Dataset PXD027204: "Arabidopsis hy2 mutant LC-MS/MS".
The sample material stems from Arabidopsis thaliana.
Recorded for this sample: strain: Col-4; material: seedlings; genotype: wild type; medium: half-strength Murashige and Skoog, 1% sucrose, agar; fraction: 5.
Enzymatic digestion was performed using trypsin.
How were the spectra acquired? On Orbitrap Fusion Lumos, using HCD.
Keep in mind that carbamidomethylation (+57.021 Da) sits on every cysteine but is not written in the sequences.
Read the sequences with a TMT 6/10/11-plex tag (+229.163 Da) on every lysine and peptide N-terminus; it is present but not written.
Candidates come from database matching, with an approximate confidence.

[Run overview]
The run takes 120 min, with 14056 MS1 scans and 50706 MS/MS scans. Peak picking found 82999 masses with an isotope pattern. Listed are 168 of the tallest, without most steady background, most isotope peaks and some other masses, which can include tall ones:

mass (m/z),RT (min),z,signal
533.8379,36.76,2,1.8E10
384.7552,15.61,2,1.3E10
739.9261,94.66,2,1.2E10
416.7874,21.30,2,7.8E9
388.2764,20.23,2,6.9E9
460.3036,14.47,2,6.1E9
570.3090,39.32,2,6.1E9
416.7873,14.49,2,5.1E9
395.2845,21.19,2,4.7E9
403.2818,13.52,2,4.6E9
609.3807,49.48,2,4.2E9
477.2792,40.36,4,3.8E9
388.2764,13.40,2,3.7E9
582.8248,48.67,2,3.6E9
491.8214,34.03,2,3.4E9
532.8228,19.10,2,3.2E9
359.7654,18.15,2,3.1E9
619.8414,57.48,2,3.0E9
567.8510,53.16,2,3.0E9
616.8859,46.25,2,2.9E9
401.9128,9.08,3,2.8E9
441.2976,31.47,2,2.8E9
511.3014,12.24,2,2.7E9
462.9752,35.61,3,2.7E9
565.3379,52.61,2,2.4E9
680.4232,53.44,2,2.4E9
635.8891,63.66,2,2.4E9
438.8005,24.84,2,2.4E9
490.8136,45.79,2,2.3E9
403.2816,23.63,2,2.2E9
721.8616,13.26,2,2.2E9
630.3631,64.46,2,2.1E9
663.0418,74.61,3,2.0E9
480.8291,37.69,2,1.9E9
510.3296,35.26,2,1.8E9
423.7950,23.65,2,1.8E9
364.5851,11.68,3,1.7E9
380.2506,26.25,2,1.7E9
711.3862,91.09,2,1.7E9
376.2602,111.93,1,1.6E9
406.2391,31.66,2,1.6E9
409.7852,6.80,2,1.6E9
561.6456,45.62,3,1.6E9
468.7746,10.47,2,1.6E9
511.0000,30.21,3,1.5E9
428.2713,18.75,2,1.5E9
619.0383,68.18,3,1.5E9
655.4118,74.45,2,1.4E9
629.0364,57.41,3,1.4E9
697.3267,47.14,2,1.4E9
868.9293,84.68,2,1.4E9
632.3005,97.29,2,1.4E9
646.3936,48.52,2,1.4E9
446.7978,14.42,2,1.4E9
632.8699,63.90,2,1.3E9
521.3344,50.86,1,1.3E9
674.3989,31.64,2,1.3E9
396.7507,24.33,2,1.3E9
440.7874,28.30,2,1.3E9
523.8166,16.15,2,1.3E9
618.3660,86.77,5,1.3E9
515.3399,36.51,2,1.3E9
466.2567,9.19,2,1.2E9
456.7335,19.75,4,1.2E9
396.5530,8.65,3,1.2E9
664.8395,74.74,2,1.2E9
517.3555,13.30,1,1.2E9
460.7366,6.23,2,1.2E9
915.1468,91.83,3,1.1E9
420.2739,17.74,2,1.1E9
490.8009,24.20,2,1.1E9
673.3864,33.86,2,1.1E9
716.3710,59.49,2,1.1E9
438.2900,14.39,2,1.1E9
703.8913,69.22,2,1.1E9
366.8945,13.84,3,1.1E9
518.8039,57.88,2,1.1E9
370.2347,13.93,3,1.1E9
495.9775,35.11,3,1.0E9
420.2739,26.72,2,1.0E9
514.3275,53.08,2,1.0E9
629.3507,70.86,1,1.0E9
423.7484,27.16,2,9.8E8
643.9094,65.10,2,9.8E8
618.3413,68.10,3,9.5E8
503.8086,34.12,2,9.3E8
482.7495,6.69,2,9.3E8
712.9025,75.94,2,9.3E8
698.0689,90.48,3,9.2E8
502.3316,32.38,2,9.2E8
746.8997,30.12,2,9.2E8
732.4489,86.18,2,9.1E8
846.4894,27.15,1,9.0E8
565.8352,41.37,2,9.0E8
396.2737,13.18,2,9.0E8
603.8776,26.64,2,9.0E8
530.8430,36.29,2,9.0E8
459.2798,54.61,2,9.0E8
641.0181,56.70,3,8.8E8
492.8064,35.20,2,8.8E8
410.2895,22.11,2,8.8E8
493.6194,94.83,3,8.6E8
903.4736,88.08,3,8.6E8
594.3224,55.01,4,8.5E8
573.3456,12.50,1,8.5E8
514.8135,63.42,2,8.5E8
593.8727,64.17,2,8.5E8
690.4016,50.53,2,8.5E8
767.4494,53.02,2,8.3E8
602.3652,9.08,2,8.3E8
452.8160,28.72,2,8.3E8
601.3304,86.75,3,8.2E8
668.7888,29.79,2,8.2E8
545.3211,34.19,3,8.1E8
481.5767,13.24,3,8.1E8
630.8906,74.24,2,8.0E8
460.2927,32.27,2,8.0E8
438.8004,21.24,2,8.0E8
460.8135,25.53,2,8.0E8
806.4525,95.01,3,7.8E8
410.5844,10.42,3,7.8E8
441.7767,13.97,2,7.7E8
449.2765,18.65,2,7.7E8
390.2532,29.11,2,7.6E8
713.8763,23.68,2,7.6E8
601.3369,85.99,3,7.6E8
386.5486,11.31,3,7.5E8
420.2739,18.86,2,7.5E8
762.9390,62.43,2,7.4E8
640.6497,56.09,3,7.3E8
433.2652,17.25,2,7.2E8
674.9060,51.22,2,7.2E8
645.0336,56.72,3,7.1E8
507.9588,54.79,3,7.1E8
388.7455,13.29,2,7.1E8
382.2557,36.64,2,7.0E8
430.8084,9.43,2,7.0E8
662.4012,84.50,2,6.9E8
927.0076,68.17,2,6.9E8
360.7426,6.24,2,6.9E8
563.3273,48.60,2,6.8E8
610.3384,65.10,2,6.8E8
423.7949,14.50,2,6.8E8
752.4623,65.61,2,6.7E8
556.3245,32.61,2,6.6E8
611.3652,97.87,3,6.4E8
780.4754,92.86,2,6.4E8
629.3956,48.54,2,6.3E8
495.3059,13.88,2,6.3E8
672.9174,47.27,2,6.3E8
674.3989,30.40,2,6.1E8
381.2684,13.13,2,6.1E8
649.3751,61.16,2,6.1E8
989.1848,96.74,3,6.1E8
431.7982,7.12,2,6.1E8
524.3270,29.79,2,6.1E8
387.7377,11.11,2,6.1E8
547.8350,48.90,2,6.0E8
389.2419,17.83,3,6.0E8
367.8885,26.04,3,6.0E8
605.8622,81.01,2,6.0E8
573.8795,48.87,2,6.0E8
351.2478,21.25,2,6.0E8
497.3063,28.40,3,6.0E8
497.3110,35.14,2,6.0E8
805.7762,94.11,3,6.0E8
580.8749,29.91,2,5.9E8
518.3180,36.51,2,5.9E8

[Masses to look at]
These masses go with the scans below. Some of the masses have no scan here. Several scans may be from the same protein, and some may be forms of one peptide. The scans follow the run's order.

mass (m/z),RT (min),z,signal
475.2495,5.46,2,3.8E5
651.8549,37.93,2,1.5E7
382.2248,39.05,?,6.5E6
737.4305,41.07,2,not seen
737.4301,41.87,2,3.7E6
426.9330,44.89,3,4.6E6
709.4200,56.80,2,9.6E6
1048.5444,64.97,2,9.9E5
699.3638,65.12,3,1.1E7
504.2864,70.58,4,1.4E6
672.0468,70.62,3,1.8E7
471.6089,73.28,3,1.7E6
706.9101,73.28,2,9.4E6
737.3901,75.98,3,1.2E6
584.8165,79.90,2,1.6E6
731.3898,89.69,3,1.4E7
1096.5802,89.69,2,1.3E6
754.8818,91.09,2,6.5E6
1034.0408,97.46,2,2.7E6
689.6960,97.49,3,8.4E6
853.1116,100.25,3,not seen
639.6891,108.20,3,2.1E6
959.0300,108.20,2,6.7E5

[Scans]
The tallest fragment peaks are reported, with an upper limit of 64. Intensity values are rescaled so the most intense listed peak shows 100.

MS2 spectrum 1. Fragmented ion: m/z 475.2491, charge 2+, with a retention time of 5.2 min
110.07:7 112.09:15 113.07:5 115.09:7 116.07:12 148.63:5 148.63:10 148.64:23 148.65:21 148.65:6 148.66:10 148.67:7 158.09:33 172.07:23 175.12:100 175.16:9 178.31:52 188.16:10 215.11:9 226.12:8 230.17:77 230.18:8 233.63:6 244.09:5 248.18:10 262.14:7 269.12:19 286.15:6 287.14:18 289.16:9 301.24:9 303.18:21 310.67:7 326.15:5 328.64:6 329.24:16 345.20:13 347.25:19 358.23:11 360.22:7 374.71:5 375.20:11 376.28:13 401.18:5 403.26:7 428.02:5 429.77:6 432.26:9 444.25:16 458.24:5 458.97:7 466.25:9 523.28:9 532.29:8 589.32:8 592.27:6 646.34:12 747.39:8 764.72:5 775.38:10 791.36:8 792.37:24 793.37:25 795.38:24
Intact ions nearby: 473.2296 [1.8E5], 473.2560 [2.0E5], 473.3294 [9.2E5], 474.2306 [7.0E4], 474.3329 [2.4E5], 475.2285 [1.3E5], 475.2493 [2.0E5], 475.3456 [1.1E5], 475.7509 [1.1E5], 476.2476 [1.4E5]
Annotation: y1 +R = 175.12 | y6 = 592.27 | b1 +Q = 358.23 | b3 +SS = 532.29 | b4 +G = 589.32 | b5 +G = 646.34 | b6 +E = 775.38 | y1-NH3 = 158.09 | y2-H2O = 286.15 | y2-NH3 = 287.14 | y4-NH3 = 401.18 | a6 = 747.39 | p-H2O++ = 466.25 | int GGE = 244.09 | imm R-NH3 = 112.09 | cleaved tag = 230.17
Possible sequences:
#1 QSSGGER (confidence 60%)
Protein: Protein ESSENTIAL FOR POTEXVIRUS ACCUMULATION 1 (EXA1, Q9FMM3), if the peptide is right

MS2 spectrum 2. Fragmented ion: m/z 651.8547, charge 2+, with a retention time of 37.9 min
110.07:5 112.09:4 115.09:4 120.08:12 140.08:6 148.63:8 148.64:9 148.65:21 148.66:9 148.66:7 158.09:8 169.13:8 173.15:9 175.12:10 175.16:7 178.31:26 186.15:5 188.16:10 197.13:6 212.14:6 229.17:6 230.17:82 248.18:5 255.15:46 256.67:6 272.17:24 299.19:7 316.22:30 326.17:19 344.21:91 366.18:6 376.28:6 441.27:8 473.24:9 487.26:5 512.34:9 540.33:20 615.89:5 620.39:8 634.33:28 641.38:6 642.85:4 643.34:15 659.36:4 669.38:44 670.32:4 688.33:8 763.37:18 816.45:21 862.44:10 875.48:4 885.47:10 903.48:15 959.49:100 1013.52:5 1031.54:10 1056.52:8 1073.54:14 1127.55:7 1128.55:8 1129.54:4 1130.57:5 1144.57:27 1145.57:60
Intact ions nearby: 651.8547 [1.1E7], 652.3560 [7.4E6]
Annotation: y1 +R = 175.12 | y2 +P = 272.17 | y4 +SQ = 487.26 | y5 +F = 634.33 | y6 +E = 763.37 | y7 +V = 862.44 | y8 +P = 959.49 | b1 +N = 344.21 | b2 +P = 441.27 | b3 +V = 540.33 | b4 +E = 669.38 | b5 +F = 816.45 | b6 +S = 903.48 | b7 +Q = 1031.54 | y1-NH3 = 158.09 | y2-NH3 = 255.15 | b6-H2O = 885.47 | b7-H2O = 1013.52 | a1 = 316.22 | a3 = 512.34 | a4 = 641.38 | a6 = 875.48 | p-H2O++ = 642.85 | p-NH3++ = 643.34 | int PV-CO = 169.13 | int PV = 197.13 | int PVE = 326.17 | int PVEF = 473.24 | int PVEFSQ = 688.33 | imm R-NH3 = 112.09 | imm F = 120.08 | cleaved tag = 230.17
Possible sequences:
#1 NPVEFSQPR (confidence 99%)
Protein: Protein ESSENTIAL FOR POTEXVIRUS ACCUMULATION 1 (EXA1, Q9FMM3)

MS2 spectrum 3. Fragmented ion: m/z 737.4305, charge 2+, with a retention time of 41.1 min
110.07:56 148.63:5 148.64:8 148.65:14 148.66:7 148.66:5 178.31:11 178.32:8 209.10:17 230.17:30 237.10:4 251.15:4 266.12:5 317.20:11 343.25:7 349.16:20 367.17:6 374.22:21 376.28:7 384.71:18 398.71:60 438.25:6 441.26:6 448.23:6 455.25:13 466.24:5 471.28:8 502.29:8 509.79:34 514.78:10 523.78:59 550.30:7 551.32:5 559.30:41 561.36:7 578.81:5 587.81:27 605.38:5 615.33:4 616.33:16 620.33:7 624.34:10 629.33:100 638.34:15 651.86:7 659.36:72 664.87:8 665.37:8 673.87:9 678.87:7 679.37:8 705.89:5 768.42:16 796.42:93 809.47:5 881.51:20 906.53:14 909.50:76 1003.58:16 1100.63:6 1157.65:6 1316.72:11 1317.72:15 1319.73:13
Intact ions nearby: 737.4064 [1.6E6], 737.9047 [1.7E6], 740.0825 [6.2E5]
Annotation: y1 +K = 376.28 | y4 +TGA = 605.38 | y6 +GF = 809.47 | y7 +P = 906.53 | y8 +P = 1003.58 | y8++ = 502.29 | y9 +P = 1100.63 | y10 +G = 1157.65 | b1 +S = 317.20 | b2 +G = 374.22 | b3 +P = 471.28 | cleaved tag = 230.17
Possible sequences:
#1 SGPPPGFTGAK (confidence 90%)
Protein: Protein ESSENTIAL FOR POTEXVIRUS ACCUMULATION 1 (EXA1, Q9FMM3)

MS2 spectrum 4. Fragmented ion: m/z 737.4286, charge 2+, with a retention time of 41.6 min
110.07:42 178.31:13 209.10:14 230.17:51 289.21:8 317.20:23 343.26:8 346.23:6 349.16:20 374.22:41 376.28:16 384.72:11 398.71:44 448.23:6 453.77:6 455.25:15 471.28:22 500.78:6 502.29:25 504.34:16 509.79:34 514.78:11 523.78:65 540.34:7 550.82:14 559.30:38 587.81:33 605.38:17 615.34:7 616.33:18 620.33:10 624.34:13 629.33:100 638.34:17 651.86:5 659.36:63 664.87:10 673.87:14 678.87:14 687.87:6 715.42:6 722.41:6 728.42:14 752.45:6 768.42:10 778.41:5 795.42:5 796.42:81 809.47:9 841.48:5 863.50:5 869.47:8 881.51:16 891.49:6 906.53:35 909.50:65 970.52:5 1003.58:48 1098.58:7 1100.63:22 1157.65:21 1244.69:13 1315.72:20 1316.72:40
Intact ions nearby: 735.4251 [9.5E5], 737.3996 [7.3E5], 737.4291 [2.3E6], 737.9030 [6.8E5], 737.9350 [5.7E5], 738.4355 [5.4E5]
Same precursor as scan 3. Shared peaks include scan 3's y1, y4, y6, y7, y8, y8++, y9 and y10.
Annotation: y1 +K = 376.28 | y3 +GA = 504.34 | y4 +T = 605.38 | y5 +F = 752.45 | y6 +G = 809.47 | y7 +P = 906.53 | y7++ = 453.77 | y8 +P = 1003.58 | y8++ = 502.29 | y9 +P = 1100.63 | y9++ = 550.82 | y10 +G = 1157.65 | b1 +S = 317.20 | b2 +G = 374.22 | b3 +P = 471.28 | b6 +PPG = 722.41 | b7 +F = 869.47 | b8 +T = 970.52 | b10 +GA = 1098.58 | a1 = 289.21 | a2 = 346.23 | a7 = 841.48 | p-H2O++ = 728.42 | cleaved tag = 230.17
Possible sequences:
#1 SGPPPGFTGAK (confidence 99%)
Protein: Protein ESSENTIAL FOR POTEXVIRUS ACCUMULATION 1 (EXA1, Q9FMM3)

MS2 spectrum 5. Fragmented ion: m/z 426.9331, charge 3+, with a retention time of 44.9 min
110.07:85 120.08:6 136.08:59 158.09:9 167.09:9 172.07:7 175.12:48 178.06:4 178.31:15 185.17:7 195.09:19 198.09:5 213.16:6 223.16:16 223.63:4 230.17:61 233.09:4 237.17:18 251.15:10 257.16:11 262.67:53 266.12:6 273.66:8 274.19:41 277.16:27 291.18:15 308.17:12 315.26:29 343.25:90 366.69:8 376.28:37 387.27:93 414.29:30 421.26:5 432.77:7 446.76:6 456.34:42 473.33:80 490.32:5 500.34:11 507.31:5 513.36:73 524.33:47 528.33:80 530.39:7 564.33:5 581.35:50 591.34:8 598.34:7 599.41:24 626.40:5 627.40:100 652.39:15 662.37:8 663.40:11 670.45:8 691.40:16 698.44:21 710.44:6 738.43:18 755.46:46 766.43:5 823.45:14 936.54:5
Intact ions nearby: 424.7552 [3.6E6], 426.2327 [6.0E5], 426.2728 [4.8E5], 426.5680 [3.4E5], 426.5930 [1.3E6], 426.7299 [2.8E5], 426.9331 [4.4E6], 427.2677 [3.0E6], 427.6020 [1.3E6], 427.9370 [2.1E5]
Annotation: y1 +R = 175.12 | y2 +V = 274.19 | y3 +I = 387.27 | y4 +H = 524.33 | y4++ = 262.67 | y5 +G = 581.35 | y5++ = 291.18 | y6 +A = 652.39 | y7 +N = 766.43 | y8 +G = 823.45 | y9 +L = 936.54 | b1 +L = 343.25 | b2 +L = 456.34 | b3 +G = 513.36 | b4 +N = 627.40 | b5 +A = 698.44 | b6 +G = 755.46 | b7++ +H = 446.76 | y1-NH3 = 158.09 | y2-NH3 = 257.16 | y4-NH3 = 507.31 | y5-NH3 = 564.33 | b6-NH3 = 738.43 | a1 = 315.26 | a4 = 599.41 | a5 = 670.45 | p-NH3+++ = 421.26 | int GH-CO = 167.09 | int GN = 172.07 | int IV-CO = 185.17 | int GH = 195.09 | int IV = 213.16 | int HI-CO = 223.16 | int HI = 251.15 | int AGH = 266.12 | int GHI = 308.17 | imm H = 110.07 | cleaved tag = 230.17
Possible sequences:
#1 LLGNAGHIVR (confidence 99%)
Protein: Subtilisin-like protease SBT2.2 (SBT2.2, Q9SUN6)

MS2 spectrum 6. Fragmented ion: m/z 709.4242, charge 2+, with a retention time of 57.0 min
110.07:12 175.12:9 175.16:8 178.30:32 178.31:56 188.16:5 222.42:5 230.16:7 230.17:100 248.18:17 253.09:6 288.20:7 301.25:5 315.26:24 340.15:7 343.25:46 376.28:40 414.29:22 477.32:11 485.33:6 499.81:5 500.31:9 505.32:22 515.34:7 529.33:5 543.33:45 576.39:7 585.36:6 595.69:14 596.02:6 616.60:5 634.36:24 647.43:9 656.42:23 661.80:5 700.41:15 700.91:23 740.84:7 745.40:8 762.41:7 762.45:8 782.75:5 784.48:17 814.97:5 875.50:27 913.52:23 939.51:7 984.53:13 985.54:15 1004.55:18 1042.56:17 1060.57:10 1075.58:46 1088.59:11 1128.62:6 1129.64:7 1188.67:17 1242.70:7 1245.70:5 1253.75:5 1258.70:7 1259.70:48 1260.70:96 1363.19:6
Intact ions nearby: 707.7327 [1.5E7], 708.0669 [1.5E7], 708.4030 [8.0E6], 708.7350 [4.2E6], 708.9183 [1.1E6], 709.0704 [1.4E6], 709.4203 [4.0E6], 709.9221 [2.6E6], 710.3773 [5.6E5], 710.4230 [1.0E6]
Annotation: y1 +K = 376.28 | y2 +E = 505.32 | y3 +E = 634.36 | y5 +LQ = 875.50 | y6 +E = 1004.55 | y7 +A = 1075.58 | b1 +L = 343.25 | b2 +A = 414.29 | b3 +E = 543.33 | b4 +L = 656.42 | b5 +Q = 784.48 | b6 +E = 913.52 | b7 +E = 1042.56 | y4-NH3 = 745.40 | a1 = 315.26 | a3 = 515.34 | p-H2O++ = 700.41 | p-NH3++ = 700.91 | cleaved tag = 230.17
Possible sequences:
#1 LAELQEEK (confidence 90%)
Protein: LUC7 related protein (AN1_LOCUS22523, A0A5S9Y4Z3)

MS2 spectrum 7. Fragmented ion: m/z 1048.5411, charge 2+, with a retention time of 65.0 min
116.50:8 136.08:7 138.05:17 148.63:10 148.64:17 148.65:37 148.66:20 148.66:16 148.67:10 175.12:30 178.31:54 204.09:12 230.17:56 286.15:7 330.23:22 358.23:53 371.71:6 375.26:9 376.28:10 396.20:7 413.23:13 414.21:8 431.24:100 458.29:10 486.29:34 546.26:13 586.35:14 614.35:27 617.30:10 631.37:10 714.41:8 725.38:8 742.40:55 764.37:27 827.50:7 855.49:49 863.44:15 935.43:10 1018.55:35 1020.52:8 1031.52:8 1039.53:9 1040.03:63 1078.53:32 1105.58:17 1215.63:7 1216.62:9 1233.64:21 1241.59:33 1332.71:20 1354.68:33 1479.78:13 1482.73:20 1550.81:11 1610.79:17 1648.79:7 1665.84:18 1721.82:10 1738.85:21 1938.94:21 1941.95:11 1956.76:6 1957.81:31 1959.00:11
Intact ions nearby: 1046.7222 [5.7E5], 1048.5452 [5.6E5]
Annotation: y1 +R = 175.12 | y3 +QQ = 431.24 | y4 +D = 546.26 | y5 +A = 617.30 | y6 +F = 764.37 | y7 +V = 863.44 | y9 +SQ = 1078.53 | y10 +Y = 1241.59 | y11 +L = 1354.68 | y12 +Q = 1482.73 | y13 +Q = 1610.79 | y14 +Q = 1738.85 | b1 +Q = 358.23 | b2 +Q = 486.29 | b3 +Q = 614.35 | b4 +Q = 742.40 | b5 +L = 855.49 | b6 +Y = 1018.55 | b7 +S = 1105.58 | b8 +Q = 1233.64 | b9 +V = 1332.71 | b10 +F = 1479.78 | b11 +A = 1550.81 | b12 +D = 1665.84 | y2-NH3 = 286.15 | y3-H2O = 413.23 | y3-NH3 = 414.21 | y14-NH3 = 1721.82 | b4-NH3 = 725.38 | b8-H2O = 1215.63 | b8-NH3 = 1216.62 | a1 = 330.23 | a2 = 458.29 | a3 = 586.35 | a4 = 714.41 | a5 = 827.50 | p-H2O++ = 1039.53 | p-NH3++ = 1040.03 | imm Y = 136.08 | cleaved tag = 230.17
Possible sequences:
#1 QQQQLYSQVFADQQR (confidence 99%)
Protein: Protein ESSENTIAL FOR POTEXVIRUS ACCUMULATION 1 (EXA1, Q9FMM3)

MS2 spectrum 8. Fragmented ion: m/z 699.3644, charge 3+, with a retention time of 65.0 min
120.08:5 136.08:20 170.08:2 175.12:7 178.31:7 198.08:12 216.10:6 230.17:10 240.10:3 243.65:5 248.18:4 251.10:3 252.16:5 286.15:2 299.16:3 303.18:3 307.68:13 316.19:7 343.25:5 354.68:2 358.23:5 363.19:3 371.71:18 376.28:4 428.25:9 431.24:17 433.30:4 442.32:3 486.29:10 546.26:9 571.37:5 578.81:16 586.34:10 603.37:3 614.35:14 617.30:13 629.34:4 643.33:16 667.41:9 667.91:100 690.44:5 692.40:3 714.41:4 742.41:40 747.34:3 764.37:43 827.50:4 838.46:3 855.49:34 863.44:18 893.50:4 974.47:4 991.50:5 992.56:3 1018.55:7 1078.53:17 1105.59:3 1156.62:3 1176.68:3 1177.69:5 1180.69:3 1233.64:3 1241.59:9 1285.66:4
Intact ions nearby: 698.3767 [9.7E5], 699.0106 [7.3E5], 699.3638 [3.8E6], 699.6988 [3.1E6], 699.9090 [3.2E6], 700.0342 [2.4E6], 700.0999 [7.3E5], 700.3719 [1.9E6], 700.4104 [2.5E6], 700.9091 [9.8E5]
The same neutral mass as scan 7, at another charge and at about the same time. Recurring here: scan 7's y1, y3, y4, y5, y6, y7, y9 and y10.
Annotation: y1 +R = 175.12 | y2 +Q = 303.18 | y3 +Q = 431.24 | y4 +D = 546.26 | y5 +A = 617.30 | y6 +F = 764.37 | y7 +V = 863.44 | y8 +Q = 991.50 | y9 +S = 1078.53 | y10 +Y = 1241.59 | b1 +Q = 358.23 | b2 +Q = 486.29 | b3 +Q = 614.35 | b4 +Q = 742.41 | b5 +L = 855.49 | b6 +Y = 1018.55 | b7 +S = 1105.59 | b8 +Q = 1233.64 | y2-NH3 = 286.15 | y6-NH3 = 747.34 | y8-NH3 = 974.47 | b5-NH3 = 838.46 | a4 = 714.41 | a5 = 827.50 | int SQ = 216.10 | int YS = 251.10 | imm F = 120.08 | imm Y = 136.08 | cleaved tag = 230.17
Possible sequences:
#1 QQQQLYSQVFADQQR (confidence 99%)
Protein: Protein ESSENTIAL FOR POTEXVIRUS ACCUMULATION 1 (EXA1, Q9FMM3)

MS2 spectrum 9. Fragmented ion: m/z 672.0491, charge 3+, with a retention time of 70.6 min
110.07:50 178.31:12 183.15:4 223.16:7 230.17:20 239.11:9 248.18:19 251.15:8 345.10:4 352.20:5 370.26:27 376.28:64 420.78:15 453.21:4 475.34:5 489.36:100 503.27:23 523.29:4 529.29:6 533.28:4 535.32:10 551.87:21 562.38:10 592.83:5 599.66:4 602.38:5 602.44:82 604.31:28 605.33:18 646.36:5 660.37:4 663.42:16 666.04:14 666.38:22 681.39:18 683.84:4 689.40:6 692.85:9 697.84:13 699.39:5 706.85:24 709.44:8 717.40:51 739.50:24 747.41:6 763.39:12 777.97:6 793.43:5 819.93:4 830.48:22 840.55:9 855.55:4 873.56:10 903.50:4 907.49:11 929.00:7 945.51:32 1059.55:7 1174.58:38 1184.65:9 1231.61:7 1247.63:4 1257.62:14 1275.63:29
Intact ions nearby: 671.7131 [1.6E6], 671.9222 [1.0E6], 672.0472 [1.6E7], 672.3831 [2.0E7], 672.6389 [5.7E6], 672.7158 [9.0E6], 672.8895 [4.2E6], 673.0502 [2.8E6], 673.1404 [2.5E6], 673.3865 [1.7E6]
Annotation: y1 +K = 376.28 | y2 +I = 489.36 | y3 +L = 602.44 | y4 +H = 739.50 | y4++ = 370.26 | y5 +T = 840.55 | y5++ = 420.78 | y7++ +ND = 535.32 | y8 +D = 1184.65 | y8++ = 592.83 | b3 +SAD = 503.27 | b4 +T = 604.31 | b5 +L = 717.40 | b6 +I = 830.48 | b7 +D = 945.51 | b8 +N = 1059.55 | b9 +D = 1174.58 | b10 +T = 1275.63 | b11++ +H = 706.85 | b12++ +L = 763.39 | b13++ +I = 819.93 | b5-H2O = 699.39 | b10-H2O = 1257.62 | b11-H2O++ = 697.84 | a5 = 689.40 | a10 = 1247.63 | p-H2O+++ = 666.04 | p-NH3+++ = 666.38 | int HL-CO = 223.16 | int TH = 239.11 | int HL = 251.15 | int DND = 345.10 | int THL = 352.20 | imm H = 110.07 | cleaved tag = 230.17
Possible sequences:
#1 SADTLIDNDTHLIK (confidence 99%)
Protein: Protein ESSENTIAL FOR POTEXVIRUS ACCUMULATION 1 (EXA1, Q9FMM3)

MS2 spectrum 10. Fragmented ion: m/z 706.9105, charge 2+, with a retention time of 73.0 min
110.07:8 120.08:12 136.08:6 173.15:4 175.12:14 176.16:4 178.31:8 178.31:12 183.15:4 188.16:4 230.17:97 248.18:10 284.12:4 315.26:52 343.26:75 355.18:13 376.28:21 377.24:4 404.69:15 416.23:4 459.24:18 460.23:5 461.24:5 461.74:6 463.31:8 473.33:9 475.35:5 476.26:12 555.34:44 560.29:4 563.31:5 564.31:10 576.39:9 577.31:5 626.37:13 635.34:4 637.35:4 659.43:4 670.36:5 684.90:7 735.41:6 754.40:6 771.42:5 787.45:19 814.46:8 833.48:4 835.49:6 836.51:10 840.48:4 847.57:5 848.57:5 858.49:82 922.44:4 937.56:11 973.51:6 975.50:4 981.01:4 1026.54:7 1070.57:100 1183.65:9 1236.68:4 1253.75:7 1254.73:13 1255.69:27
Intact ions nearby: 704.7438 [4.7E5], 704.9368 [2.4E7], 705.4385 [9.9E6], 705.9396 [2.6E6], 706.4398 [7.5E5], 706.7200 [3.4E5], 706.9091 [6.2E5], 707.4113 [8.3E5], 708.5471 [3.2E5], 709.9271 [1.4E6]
Annotation: y1 +R = 175.12 | y4 +PGF = 476.26 | y5 +T = 577.31 | y7 +PI = 787.45 | y8 +A = 858.49 | y9 +D = 973.51 | y10 +P = 1070.57 | b1 +L = 343.26 | b3 +PD = 555.34 | b4 +A = 626.37 | b6 +PI = 836.51 | b7 +T = 937.56 | y4-NH3 = 459.24 | y5-NH3 = 560.29 | y8-H2O = 840.48 | a1 = 315.26 | int PDA = 284.12 | imm F = 120.08 | cleaved tag = 230.17
Possible sequences:
#1 LPDAPITPGFR (confidence 99%)
Protein: Glycylpeptide N-tetradecanoyltransferase 1 (NMT1, Q9LTR9) (or a close relative)

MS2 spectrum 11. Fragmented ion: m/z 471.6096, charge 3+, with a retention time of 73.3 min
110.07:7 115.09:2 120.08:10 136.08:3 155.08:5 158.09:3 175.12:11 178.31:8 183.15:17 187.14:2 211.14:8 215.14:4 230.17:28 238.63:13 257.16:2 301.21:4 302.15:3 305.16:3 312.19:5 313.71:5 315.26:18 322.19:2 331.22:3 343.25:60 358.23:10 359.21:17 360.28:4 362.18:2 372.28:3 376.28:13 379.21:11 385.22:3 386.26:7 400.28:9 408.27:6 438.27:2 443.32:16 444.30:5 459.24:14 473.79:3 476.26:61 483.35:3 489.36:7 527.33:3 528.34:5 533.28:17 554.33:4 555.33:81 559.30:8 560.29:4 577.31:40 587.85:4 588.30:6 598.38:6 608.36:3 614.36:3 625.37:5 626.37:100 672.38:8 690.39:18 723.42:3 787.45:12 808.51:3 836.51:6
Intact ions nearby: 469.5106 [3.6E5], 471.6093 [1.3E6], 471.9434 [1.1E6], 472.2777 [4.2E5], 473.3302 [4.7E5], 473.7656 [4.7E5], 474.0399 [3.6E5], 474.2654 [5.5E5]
Same neutral mass as scan 10, in a different charge state and at about the same time. Shared peaks include that scan's b1, b3, b4, b6, y1, y4, y5 and y7.
Annotation: y1 +R = 175.12 | y2 +F = 322.19 | y3 +G = 379.21 | y4 +P = 476.26 | y4++ = 238.63 | y5 +T = 577.31 | y6 +I = 690.39 | y7 +P = 787.45 | b1 +L = 343.25 | b3 +PD = 555.33 | b4 +A = 626.37 | b5 +P = 723.42 | b6 +I = 836.51 | y1-NH3 = 158.09 | y2-NH3 = 305.16 | y3-NH3 = 362.18 | y4-NH3 = 459.24 | y5-H2O = 559.30 | y6-H2O = 672.38 | y7-H2O++ = 385.22 | b4-H2O = 608.36 | a1 = 315.26 | a4 = 598.38 | a6 = 808.51 | int PG = 155.08 | int PI-CO = 183.15 | int IT-CO = 187.14 | int PI = 211.14 | int IT = 215.14 | int PGF = 302.15 | int PIT = 312.19 | imm F = 120.08 | cleaved tag = 230.17
Possible sequences:
#1 LPDAPITPGFR (confidence 99%)
Protein: Glycylpeptide N-tetradecanoyltransferase 1 (NMT1, Q9LTR9) (or a close relative)

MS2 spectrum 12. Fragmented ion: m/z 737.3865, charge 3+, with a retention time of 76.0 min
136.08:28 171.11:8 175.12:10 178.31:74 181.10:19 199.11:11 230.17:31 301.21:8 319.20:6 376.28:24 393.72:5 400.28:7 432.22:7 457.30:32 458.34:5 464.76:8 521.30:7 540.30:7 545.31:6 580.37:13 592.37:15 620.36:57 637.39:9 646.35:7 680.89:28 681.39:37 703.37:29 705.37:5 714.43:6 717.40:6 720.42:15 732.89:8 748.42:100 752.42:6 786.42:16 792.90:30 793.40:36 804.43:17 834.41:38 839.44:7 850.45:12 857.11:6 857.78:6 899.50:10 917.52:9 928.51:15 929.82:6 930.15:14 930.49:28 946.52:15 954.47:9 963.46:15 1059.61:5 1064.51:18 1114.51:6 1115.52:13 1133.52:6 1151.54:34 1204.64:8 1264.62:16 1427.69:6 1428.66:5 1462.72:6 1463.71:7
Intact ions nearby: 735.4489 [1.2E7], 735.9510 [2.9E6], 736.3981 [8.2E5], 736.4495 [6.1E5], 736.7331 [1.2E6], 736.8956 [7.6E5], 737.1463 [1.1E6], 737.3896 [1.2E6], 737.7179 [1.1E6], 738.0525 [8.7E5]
Annotation: no assignments
Possible sequences: no reliable match

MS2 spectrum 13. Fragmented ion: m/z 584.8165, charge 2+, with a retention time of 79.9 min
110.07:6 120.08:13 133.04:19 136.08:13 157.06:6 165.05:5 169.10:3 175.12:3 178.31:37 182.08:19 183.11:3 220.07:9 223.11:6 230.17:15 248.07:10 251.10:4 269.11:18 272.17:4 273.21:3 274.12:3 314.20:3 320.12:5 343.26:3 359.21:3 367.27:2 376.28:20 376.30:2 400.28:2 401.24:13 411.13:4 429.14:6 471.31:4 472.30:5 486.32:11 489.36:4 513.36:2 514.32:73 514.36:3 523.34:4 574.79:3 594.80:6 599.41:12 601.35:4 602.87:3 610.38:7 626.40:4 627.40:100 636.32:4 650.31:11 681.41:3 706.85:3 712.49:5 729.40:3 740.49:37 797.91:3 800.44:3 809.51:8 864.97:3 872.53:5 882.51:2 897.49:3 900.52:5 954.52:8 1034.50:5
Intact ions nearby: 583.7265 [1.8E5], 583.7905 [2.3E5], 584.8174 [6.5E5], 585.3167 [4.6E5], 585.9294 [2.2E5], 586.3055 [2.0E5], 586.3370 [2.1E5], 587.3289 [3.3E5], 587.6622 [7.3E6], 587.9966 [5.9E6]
Annotation: y1 +Y = 182.08 | y2 +S = 269.11 | y3 +C = 429.14 | b2 +GN = 401.24 | b3 +L = 514.32 | b4 +L = 627.40 | b5 +I = 740.49 | b6 +C = 900.52 | y2-H2O = 251.10 | y3-H2O = 411.13 | b4-NH3 = 610.38 | b6-H2O = 882.51 | a3 = 486.32 | a4 = 599.41 | a5 = 712.49 | a6 = 872.53 | int CS-CO = 220.07 | int CS = 248.07 | int IC = 274.12 | imm C(cam) = 133.04 | imm Y = 136.08 | cleaved tag = 230.17
Possible sequences:
#1 GNLLICSY (confidence 99%)
Protein: Subtilisin-like protease SBT2.2 (SBT2.2, Q9SUN6)

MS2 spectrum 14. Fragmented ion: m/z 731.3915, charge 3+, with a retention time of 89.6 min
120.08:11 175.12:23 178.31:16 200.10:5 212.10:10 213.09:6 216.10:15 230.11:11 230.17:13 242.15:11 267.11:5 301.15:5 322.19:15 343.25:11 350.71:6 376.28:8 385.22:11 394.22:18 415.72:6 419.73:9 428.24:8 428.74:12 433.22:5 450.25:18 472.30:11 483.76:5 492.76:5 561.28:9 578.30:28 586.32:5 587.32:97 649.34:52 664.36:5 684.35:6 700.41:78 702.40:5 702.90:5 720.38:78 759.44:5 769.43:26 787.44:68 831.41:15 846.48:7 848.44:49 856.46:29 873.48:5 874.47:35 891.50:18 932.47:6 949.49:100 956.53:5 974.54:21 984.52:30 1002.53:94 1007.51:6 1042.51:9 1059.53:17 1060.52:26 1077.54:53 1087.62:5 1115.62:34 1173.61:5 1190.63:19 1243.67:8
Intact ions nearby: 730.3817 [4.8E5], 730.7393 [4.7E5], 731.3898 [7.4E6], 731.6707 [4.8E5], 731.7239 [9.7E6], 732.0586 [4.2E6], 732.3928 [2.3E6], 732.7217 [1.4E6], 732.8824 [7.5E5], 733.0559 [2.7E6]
Annotation: y1 +R = 175.12 | y2 +F = 322.19 | y3 +Q = 450.25 | y4 +Q = 578.30 | y5 +A = 649.34 | y6 +A = 720.38 | y7 +Q = 848.44 | y8 +T = 949.49 | y9 +Q = 1077.54 | y10 +L = 1190.63 | b1 +I = 343.25 | b2 +E = 472.30 | b3 +D = 587.32 | b4 +L = 700.41 | b5 +S = 787.44 | b6 +S = 874.47 | b7 +Q = 1002.53 | b8 +L = 1115.62 | b9 +Q = 1243.67 | y3-NH3 = 433.22 | y4-NH3 = 561.28 | y7-NH3 = 831.41 | y8-NH3 = 932.47 | y9-H2O = 1059.53 | y9-NH3 = 1060.52 | y10-NH3 = 1173.61 | b5-H2O = 769.43 | b6-H2O = 856.46 | b7-H2O = 984.52 | a5 = 759.44 | a6 = 846.48 | a7 = 974.54 | a8 = 1087.62 | int QA = 200.10 | int QT-H2O = 212.10 | int SQ = 216.10 | int QT = 230.11 | int QL = 242.15 | int TQA = 301.15 | imm F = 120.08 | cleaved tag = 230.17
Possible sequences:
#1 IEDLSSQLQTQAAQQFR (confidence 99%)
Protein: Nascent polypeptide-associated complex subunit alpha-like protein 2 (At3g49470, Q94JX9)

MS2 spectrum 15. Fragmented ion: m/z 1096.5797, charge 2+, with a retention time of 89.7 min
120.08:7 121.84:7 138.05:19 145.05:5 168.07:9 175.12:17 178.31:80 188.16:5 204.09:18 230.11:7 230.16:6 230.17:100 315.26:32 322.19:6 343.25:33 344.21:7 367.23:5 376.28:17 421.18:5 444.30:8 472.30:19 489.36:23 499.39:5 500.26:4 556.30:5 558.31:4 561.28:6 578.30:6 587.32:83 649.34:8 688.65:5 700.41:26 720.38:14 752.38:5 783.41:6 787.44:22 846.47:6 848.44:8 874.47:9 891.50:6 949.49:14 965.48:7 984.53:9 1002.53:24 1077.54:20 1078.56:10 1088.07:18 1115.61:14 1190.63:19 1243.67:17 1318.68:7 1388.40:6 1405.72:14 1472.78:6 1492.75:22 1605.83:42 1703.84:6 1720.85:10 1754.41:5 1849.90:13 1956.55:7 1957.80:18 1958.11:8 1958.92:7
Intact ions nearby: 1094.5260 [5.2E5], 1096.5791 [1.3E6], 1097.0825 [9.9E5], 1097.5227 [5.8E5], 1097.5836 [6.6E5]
The same neutral mass as scan 14, in a different charge state and at about the same time. The peaks in common include scan 14's y2, y4, y5, y6, y7, y8, y9 and y10.
Annotation: y1 +R = 175.12 | y2 +F = 322.19 | y4 +QQ = 578.30 | y5 +A = 649.34 | y6 +A = 720.38 | y7 +Q = 848.44 | y8 +T = 949.49 | y9 +Q = 1077.54 | y10 +L = 1190.63 | y11 +Q = 1318.68 | y12 +S = 1405.72 | y13 +S = 1492.75 | y14 +L = 1605.83 | y15 +D = 1720.85 | y16 +E = 1849.90 | b1 +I = 343.25 | b2 +E = 472.30 | b3 +D = 587.32 | b4 +L = 700.41 | b5 +S = 787.44 | b6 +S = 874.47 | b7 +Q = 1002.53 | b8 +L = 1115.61 | b9 +Q = 1243.67 | b11 +TQ = 1472.78 | y4-NH3 = 561.28 | y15-NH3 = 1703.84 | b7-H2O = 984.53 | a1 = 315.26 | a2 = 444.30 | a6 = 846.47 | p-NH3++ = 1088.07 | int QT = 230.11 | imm F = 120.08 | cleaved tag = 230.17
Possible sequences:
#1 IEDLSSQLQTQAAQQFR (confidence 99%)
Protein: Nascent polypeptide-associated complex subunit alpha-like protein 2 (At3g49470, Q94JX9)

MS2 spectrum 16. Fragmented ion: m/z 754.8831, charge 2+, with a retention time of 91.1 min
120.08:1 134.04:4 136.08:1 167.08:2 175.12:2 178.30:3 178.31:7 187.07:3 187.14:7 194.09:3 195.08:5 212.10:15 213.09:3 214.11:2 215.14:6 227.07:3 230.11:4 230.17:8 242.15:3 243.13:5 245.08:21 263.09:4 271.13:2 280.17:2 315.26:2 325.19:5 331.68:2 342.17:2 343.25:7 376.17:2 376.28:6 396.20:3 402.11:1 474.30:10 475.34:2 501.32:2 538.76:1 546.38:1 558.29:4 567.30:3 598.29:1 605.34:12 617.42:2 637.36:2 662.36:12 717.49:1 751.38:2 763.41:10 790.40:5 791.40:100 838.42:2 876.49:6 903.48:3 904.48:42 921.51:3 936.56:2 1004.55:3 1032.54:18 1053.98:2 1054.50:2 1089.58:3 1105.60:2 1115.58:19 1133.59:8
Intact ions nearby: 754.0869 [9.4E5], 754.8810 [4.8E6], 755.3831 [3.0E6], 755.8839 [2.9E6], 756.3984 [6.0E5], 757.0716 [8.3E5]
Annotation: y1 +D = 134.04 | y2 +E = 263.09 | y3 +I = 376.17 | b1 +I = 343.25 | b2 +M = 474.30 | b3 +M = 605.34 | b4 +G = 662.36 | b5 +E = 791.40 | b6 +I = 904.48 | b7 +Q = 1032.54 | b8 +T = 1133.59 | y2-H2O = 245.08 | b8-H2O = 1115.58 | a1 = 315.26 | a5 = 763.41 | a6 = 876.49 | a7 = 1004.55 | a8 = 1105.60 | int GE = 187.07 | int TI-CO = 187.14 | int QT-H2O = 212.10 | int TI = 215.14 | int QT = 230.11 | int IQ = 242.15 | int EI = 243.13 | cleaved tag = 230.17
Possible sequences:
#1 IMMGEIQTIED (confidence 99%)
Protein: Protein ESSENTIAL FOR POTEXVIRUS ACCUMULATION 1 (EXA1, Q9FMM3)

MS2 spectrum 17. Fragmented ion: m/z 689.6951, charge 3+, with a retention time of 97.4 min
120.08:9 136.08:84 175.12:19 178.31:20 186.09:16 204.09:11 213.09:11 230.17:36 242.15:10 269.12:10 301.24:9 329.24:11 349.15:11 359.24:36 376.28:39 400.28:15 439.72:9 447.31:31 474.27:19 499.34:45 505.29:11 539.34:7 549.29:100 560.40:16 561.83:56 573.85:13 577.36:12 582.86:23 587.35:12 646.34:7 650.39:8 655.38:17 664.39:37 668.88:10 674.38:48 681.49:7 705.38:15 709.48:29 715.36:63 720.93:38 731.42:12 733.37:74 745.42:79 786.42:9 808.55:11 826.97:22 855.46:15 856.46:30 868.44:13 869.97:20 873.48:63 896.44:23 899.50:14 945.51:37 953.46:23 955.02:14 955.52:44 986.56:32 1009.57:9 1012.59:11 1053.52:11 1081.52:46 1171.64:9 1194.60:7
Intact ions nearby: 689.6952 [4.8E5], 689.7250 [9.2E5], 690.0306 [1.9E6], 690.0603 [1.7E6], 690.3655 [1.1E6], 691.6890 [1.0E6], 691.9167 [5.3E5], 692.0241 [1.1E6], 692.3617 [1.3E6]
Annotation: y1 +R = 175.12 | y3 +AL = 359.24 | y4 +D = 474.27 | y5 +L = 587.35 | y6 +S = 674.38 | y7 +A = 745.42 | y8 +Q = 873.48 | y9 +L = 986.56 | y11 +GQ = 1171.64 | b3 +FGD = 549.29 | b4 +P = 646.34 | b5 +S = 733.37 | b6 +Y = 896.44 | b7 +G = 953.46 | b8 +Q = 1081.52 | b9 +L = 1194.60 | y8-H2O = 855.46 | y8-NH3 = 856.46 | b5-H2O = 715.36 | a5 = 705.38 | a6 = 868.44 | a8 = 1053.52 | int GQ = 186.09 | int DP = 213.09 | int QL = 242.15 | int YGQ = 349.15 | imm F = 120.08 | imm Y = 136.08 | cleaved tag = 230.17
Possible sequences:
#1 FGDPSYGQLQASLDALR (confidence 99%)
Protein: Protein ESSENTIAL FOR POTEXVIRUS ACCUMULATION 1 (EXA1, Q9FMM3)

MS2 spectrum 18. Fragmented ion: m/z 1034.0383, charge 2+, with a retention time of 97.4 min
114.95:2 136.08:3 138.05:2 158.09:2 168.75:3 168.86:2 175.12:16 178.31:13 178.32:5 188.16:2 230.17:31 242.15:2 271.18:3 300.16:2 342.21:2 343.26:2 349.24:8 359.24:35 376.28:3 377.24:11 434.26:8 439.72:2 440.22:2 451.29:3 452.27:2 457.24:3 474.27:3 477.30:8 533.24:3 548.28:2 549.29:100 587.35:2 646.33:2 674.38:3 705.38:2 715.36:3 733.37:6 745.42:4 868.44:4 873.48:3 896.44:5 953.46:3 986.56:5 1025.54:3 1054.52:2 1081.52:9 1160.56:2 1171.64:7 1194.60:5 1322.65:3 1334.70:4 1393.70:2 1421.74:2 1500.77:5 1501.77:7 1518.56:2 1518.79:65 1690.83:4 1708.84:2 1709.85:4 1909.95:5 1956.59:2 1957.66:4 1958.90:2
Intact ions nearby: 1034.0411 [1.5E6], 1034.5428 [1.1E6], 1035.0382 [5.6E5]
The same neutral mass as scan 17, in a different charge state and at about the same time. Shared peaks include scan 17's y3, y4, y5, y6, y7, y8, y9 and y11.
Annotation: y1 +R = 175.12 | y3 +AL = 359.24 | y4 +D = 474.27 | y5 +L = 587.35 | y6 +S = 674.38 | y7 +A = 745.42 | y8 +Q = 873.48 | y9 +L = 986.56 | y11 +GQ = 1171.64 | y12 +Y = 1334.70 | y13 +S = 1421.74 | y14 +P = 1518.79 | y16 +GD = 1690.83 | b1 +F = 377.24 | b2 +G = 434.26 | b3 +D = 549.29 | b5 +PS = 733.37 | b6 +Y = 896.44 | b7 +G = 953.46 | b8 +Q = 1081.52 | b9 +L = 1194.60 | b10 +Q = 1322.65 | b11 +A = 1393.70 | b14 +SLD = 1708.84 | y1-NH3 = 158.09 | y2-NH3 = 271.18 | y3-NH3 = 342.21 | y4-NH3 = 457.24 | y14-H2O = 1500.77 | y14-NH3 = 1501.77 | b5-H2O = 715.36 | a1 = 349.24 | a5 = 705.38 | a6 = 868.44 | int QL = 242.15 | int LDA = 300.16 | int PSYGQ = 533.24 | imm Y = 136.08 | cleaved tag = 230.17 | b14 13C = 1709.85
Possible sequences:
#1 FGDPSYGQLQASLDALR (confidence 99%)
Protein: Protein ESSENTIAL FOR POTEXVIRUS ACCUMULATION 1 (EXA1, Q9FMM3)

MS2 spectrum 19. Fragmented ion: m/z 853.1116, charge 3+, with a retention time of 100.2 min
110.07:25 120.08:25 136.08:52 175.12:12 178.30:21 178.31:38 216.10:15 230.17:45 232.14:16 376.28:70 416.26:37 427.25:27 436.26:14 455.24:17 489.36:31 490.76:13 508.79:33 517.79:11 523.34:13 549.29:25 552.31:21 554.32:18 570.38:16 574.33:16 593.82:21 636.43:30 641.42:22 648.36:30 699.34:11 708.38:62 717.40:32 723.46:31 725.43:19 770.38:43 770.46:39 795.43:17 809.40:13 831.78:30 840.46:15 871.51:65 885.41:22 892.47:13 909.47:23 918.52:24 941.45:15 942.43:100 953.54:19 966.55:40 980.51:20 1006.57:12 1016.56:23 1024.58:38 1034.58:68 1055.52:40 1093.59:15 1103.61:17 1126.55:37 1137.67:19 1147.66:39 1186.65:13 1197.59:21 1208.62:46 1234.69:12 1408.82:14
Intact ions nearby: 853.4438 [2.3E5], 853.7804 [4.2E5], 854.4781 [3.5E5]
Annotation: y1 +K = 376.28 | y2 +L = 489.36 | y3 +F = 636.43 | y4 +S = 723.46 | y6 +NE = 966.55 | y7 +H = 1103.61 | y7++ = 552.31 | b3 +GFD = 549.29 | b4 +V = 648.36 | b5 +F = 795.43 | b6 +N = 909.47 | b7 +A = 980.51 | b8 +L = 1093.59 | b9 +D = 1208.62 | y8-CH4SO = 1186.65 | p-CH4SO+++ = 831.78 | imm H = 110.07 | imm F = 120.08 | cleaved tag = 230.17
Possible sequences:
#1 GFDVFNALDVM[Oxidation]HNESFLK (confidence 99%)
Protein: Glycylpeptide N-tetradecanoyltransferase 1 (NMT1, Q9LTR9)

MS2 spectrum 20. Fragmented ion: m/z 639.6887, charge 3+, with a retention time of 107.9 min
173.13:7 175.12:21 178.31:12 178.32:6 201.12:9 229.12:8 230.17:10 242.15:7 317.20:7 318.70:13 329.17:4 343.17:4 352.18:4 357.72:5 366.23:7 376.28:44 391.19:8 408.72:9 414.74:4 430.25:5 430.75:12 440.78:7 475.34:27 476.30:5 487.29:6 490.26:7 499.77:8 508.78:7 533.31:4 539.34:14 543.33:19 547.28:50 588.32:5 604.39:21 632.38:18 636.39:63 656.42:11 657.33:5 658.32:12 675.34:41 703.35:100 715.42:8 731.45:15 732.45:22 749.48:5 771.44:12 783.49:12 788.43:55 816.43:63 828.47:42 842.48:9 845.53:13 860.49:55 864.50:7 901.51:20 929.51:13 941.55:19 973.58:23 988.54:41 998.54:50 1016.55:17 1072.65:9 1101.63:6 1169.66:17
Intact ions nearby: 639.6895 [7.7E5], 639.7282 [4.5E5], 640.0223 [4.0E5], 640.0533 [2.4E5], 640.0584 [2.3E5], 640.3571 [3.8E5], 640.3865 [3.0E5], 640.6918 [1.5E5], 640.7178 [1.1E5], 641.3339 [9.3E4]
Annotation: y1 +R = 175.12 | y3 +TD = 391.19 | y4 +V = 490.26 | y5 +G = 547.28 | y6 +Q = 675.34 | y7 +L = 788.43 | y8 +I = 901.51 | y9 +S = 988.54 | y10 +L = 1101.63 | b1 +S = 317.20 | b4 +PSS = 588.32 | b5 +D = 703.35 | b6 +L = 816.43 | b7 +L = 929.51 | b8 +S = 1016.55 | y6-H2O = 657.33 | y6-NH3 = 658.32 | y6-H2O++ = 329.17 | b8-H2O = 998.54 | int LS-CO = 173.13 | int LS = 201.12 | int DL = 229.12 | int LQ = 242.15 | cleaved tag = 230.17
Possible sequences:
#1 SPSSDLLSILQGVTDR (confidence 99%)
Protein: Protein ESSENTIAL FOR POTEXVIRUS ACCUMULATION 1 (EXA1, Q9FMM3)
Probably mixed in: EAIIDGLLDLPYK/3 at m/z 640.05, with y1 = 376.28 | b2 = 430.25 | y2 = 539.34 | b3 = 543.33 | y3 = 636.39 | b4 = 656.42 | y4 = 749.48 | b5 = 771.44 | b6 = 828.47 | y5 = 864.50 | b7 = 941.55 | b9 = 1169.66

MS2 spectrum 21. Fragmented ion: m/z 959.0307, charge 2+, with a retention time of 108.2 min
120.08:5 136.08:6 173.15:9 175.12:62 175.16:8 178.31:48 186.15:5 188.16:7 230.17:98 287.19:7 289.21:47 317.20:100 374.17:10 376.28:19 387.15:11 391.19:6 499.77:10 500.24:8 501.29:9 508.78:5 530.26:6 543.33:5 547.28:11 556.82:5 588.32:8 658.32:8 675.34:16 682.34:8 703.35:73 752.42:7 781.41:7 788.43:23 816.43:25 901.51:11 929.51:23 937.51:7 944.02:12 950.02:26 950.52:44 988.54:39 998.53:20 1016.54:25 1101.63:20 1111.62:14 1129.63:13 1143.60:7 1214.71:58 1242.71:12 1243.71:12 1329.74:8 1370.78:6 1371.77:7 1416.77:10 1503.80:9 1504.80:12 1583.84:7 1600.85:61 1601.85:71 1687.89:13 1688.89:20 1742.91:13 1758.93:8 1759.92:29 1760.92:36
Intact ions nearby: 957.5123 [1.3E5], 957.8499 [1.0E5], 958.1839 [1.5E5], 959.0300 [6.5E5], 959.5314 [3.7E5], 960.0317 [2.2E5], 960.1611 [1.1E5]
Same neutral mass as scan 20, at another charge and at about the same time. Recurring here: scan 20's y1, y3, y5, y6, y7, y8, y9 and y10.
Annotation: y1 +R = 175.12 | y3 +TD = 391.19 | y5 +GV = 547.28 | y6 +Q = 675.34 | y7 +L = 788.43 | y8 +I = 901.51 | y9 +S = 988.54 | y10 +L = 1101.63 | y11 +L = 1214.71 | y12 +D = 1329.74 | y13 +S = 1416.77 | y14 +S = 1503.80 | y15 +P = 1600.85 | b1 +S = 317.20 | b3 +PS = 501.29 | b4 +S = 588.32 | b5 +D = 703.35 | b6 +L = 816.43 | b7 +L = 929.51 | b8 +S = 1016.54 | b9 +I = 1129.63 | b10 +L = 1242.71 | b11 +Q = 1370.78 | y3-NH3 = 374.17 | y5-NH3 = 530.26 | y6-NH3 = 658.32 | y15-NH3 = 1583.84 | b8-H2O = 998.53 | b9-H2O = 1111.62 | a1 = 289.21 | p-H2O++ = 950.02 | p-NH3++ = 950.52 | int PSSD = 387.15 | int PSSDL = 500.24 | cleaved tag = 230.17 | b10 13C = 1243.71 | y14 13C = 1504.80 | y15 13C = 1601.85
Possible sequences:
#1 SPSSDLLSILQGVTDR (confidence 99%)
Protein: Protein ESSENTIAL FOR POTEXVIRUS ACCUMULATION 1 (EXA1, Q9FMM3)

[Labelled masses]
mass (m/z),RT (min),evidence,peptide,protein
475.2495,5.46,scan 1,QSSGGER (uncertain),"EXA1, if the peptide is right"
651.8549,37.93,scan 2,NPVEFSQPR,EXA1
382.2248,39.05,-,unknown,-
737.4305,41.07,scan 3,SGPPPGFTGAK,EXA1
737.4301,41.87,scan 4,SGPPPGFTGAK,EXA1
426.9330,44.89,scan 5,LLGNAGHIVR,SBT2.2
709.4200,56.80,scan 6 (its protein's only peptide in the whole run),LAELQEEK,LUC7 related protein (A0A5S9Y4Z3) (rests on one peptide)
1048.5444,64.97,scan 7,QQQQLYSQVFADQQR,EXA1
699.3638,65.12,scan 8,QQQQLYSQVFADQQR,EXA1
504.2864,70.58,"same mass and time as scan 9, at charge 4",SADTLIDNDTHLIK,EXA1
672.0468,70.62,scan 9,SADTLIDNDTHLIK,EXA1
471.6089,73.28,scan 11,LPDAPITPGFR,NMT1 (or a close relative)
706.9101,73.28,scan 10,LPDAPITPGFR,NMT1 (or a close relative)
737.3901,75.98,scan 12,unknown,-
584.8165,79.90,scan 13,GNLLICSY,SBT2.2
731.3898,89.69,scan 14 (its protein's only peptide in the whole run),IEDLSSQLQTQAAQQFR,At3g49470 (rests on one peptide)
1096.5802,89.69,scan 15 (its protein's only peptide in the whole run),IEDLSSQLQTQAAQQFR,At3g49470 (rests on one peptide)
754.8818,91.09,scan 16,IMMGEIQTIED,EXA1
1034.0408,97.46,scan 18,FGDPSYGQLQASLDALR,EXA1
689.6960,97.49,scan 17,FGDPSYGQLQASLDALR,EXA1
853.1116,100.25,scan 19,GFDVFNALDVM[Oxidation]HNESFLK,NMT1
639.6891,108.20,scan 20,SPSSDLLSILQGVTDR,EXA1
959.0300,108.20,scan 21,SPSSDLLSILQGVTDR,EXA1

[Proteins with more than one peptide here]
- Scans 2, 3, 4, 7, 8, 9, 16, 17, 18, 20 and 21: 7 peptides of Protein ESSENTIAL FOR POTEXVIRUS ACCUMULATION 1 (EXA1, Q9FMM3). These scans cover residues 375-383, 607-617, 749-764, 893-907, 912-928, 1151-1164 and 1704-1714 of its 1714 residues. Scan 1 may belong here too.
- Scans 5 and 13: 2 peptides of Subtilisin-like protease SBT2.2 (SBT2.2, Q9SUN6). These scans cover residues 468-475 and 834-843 of its 856 residues.
- Scans 10, 11 and 19: 2 peptides of Glycylpeptide N-tetradecanoyltransferase 1 (NMT1, Q9LTR9). These scans cover residues 265-275 and 383-400 of its 434 residues. 1 of the peptides could also come from a close relative.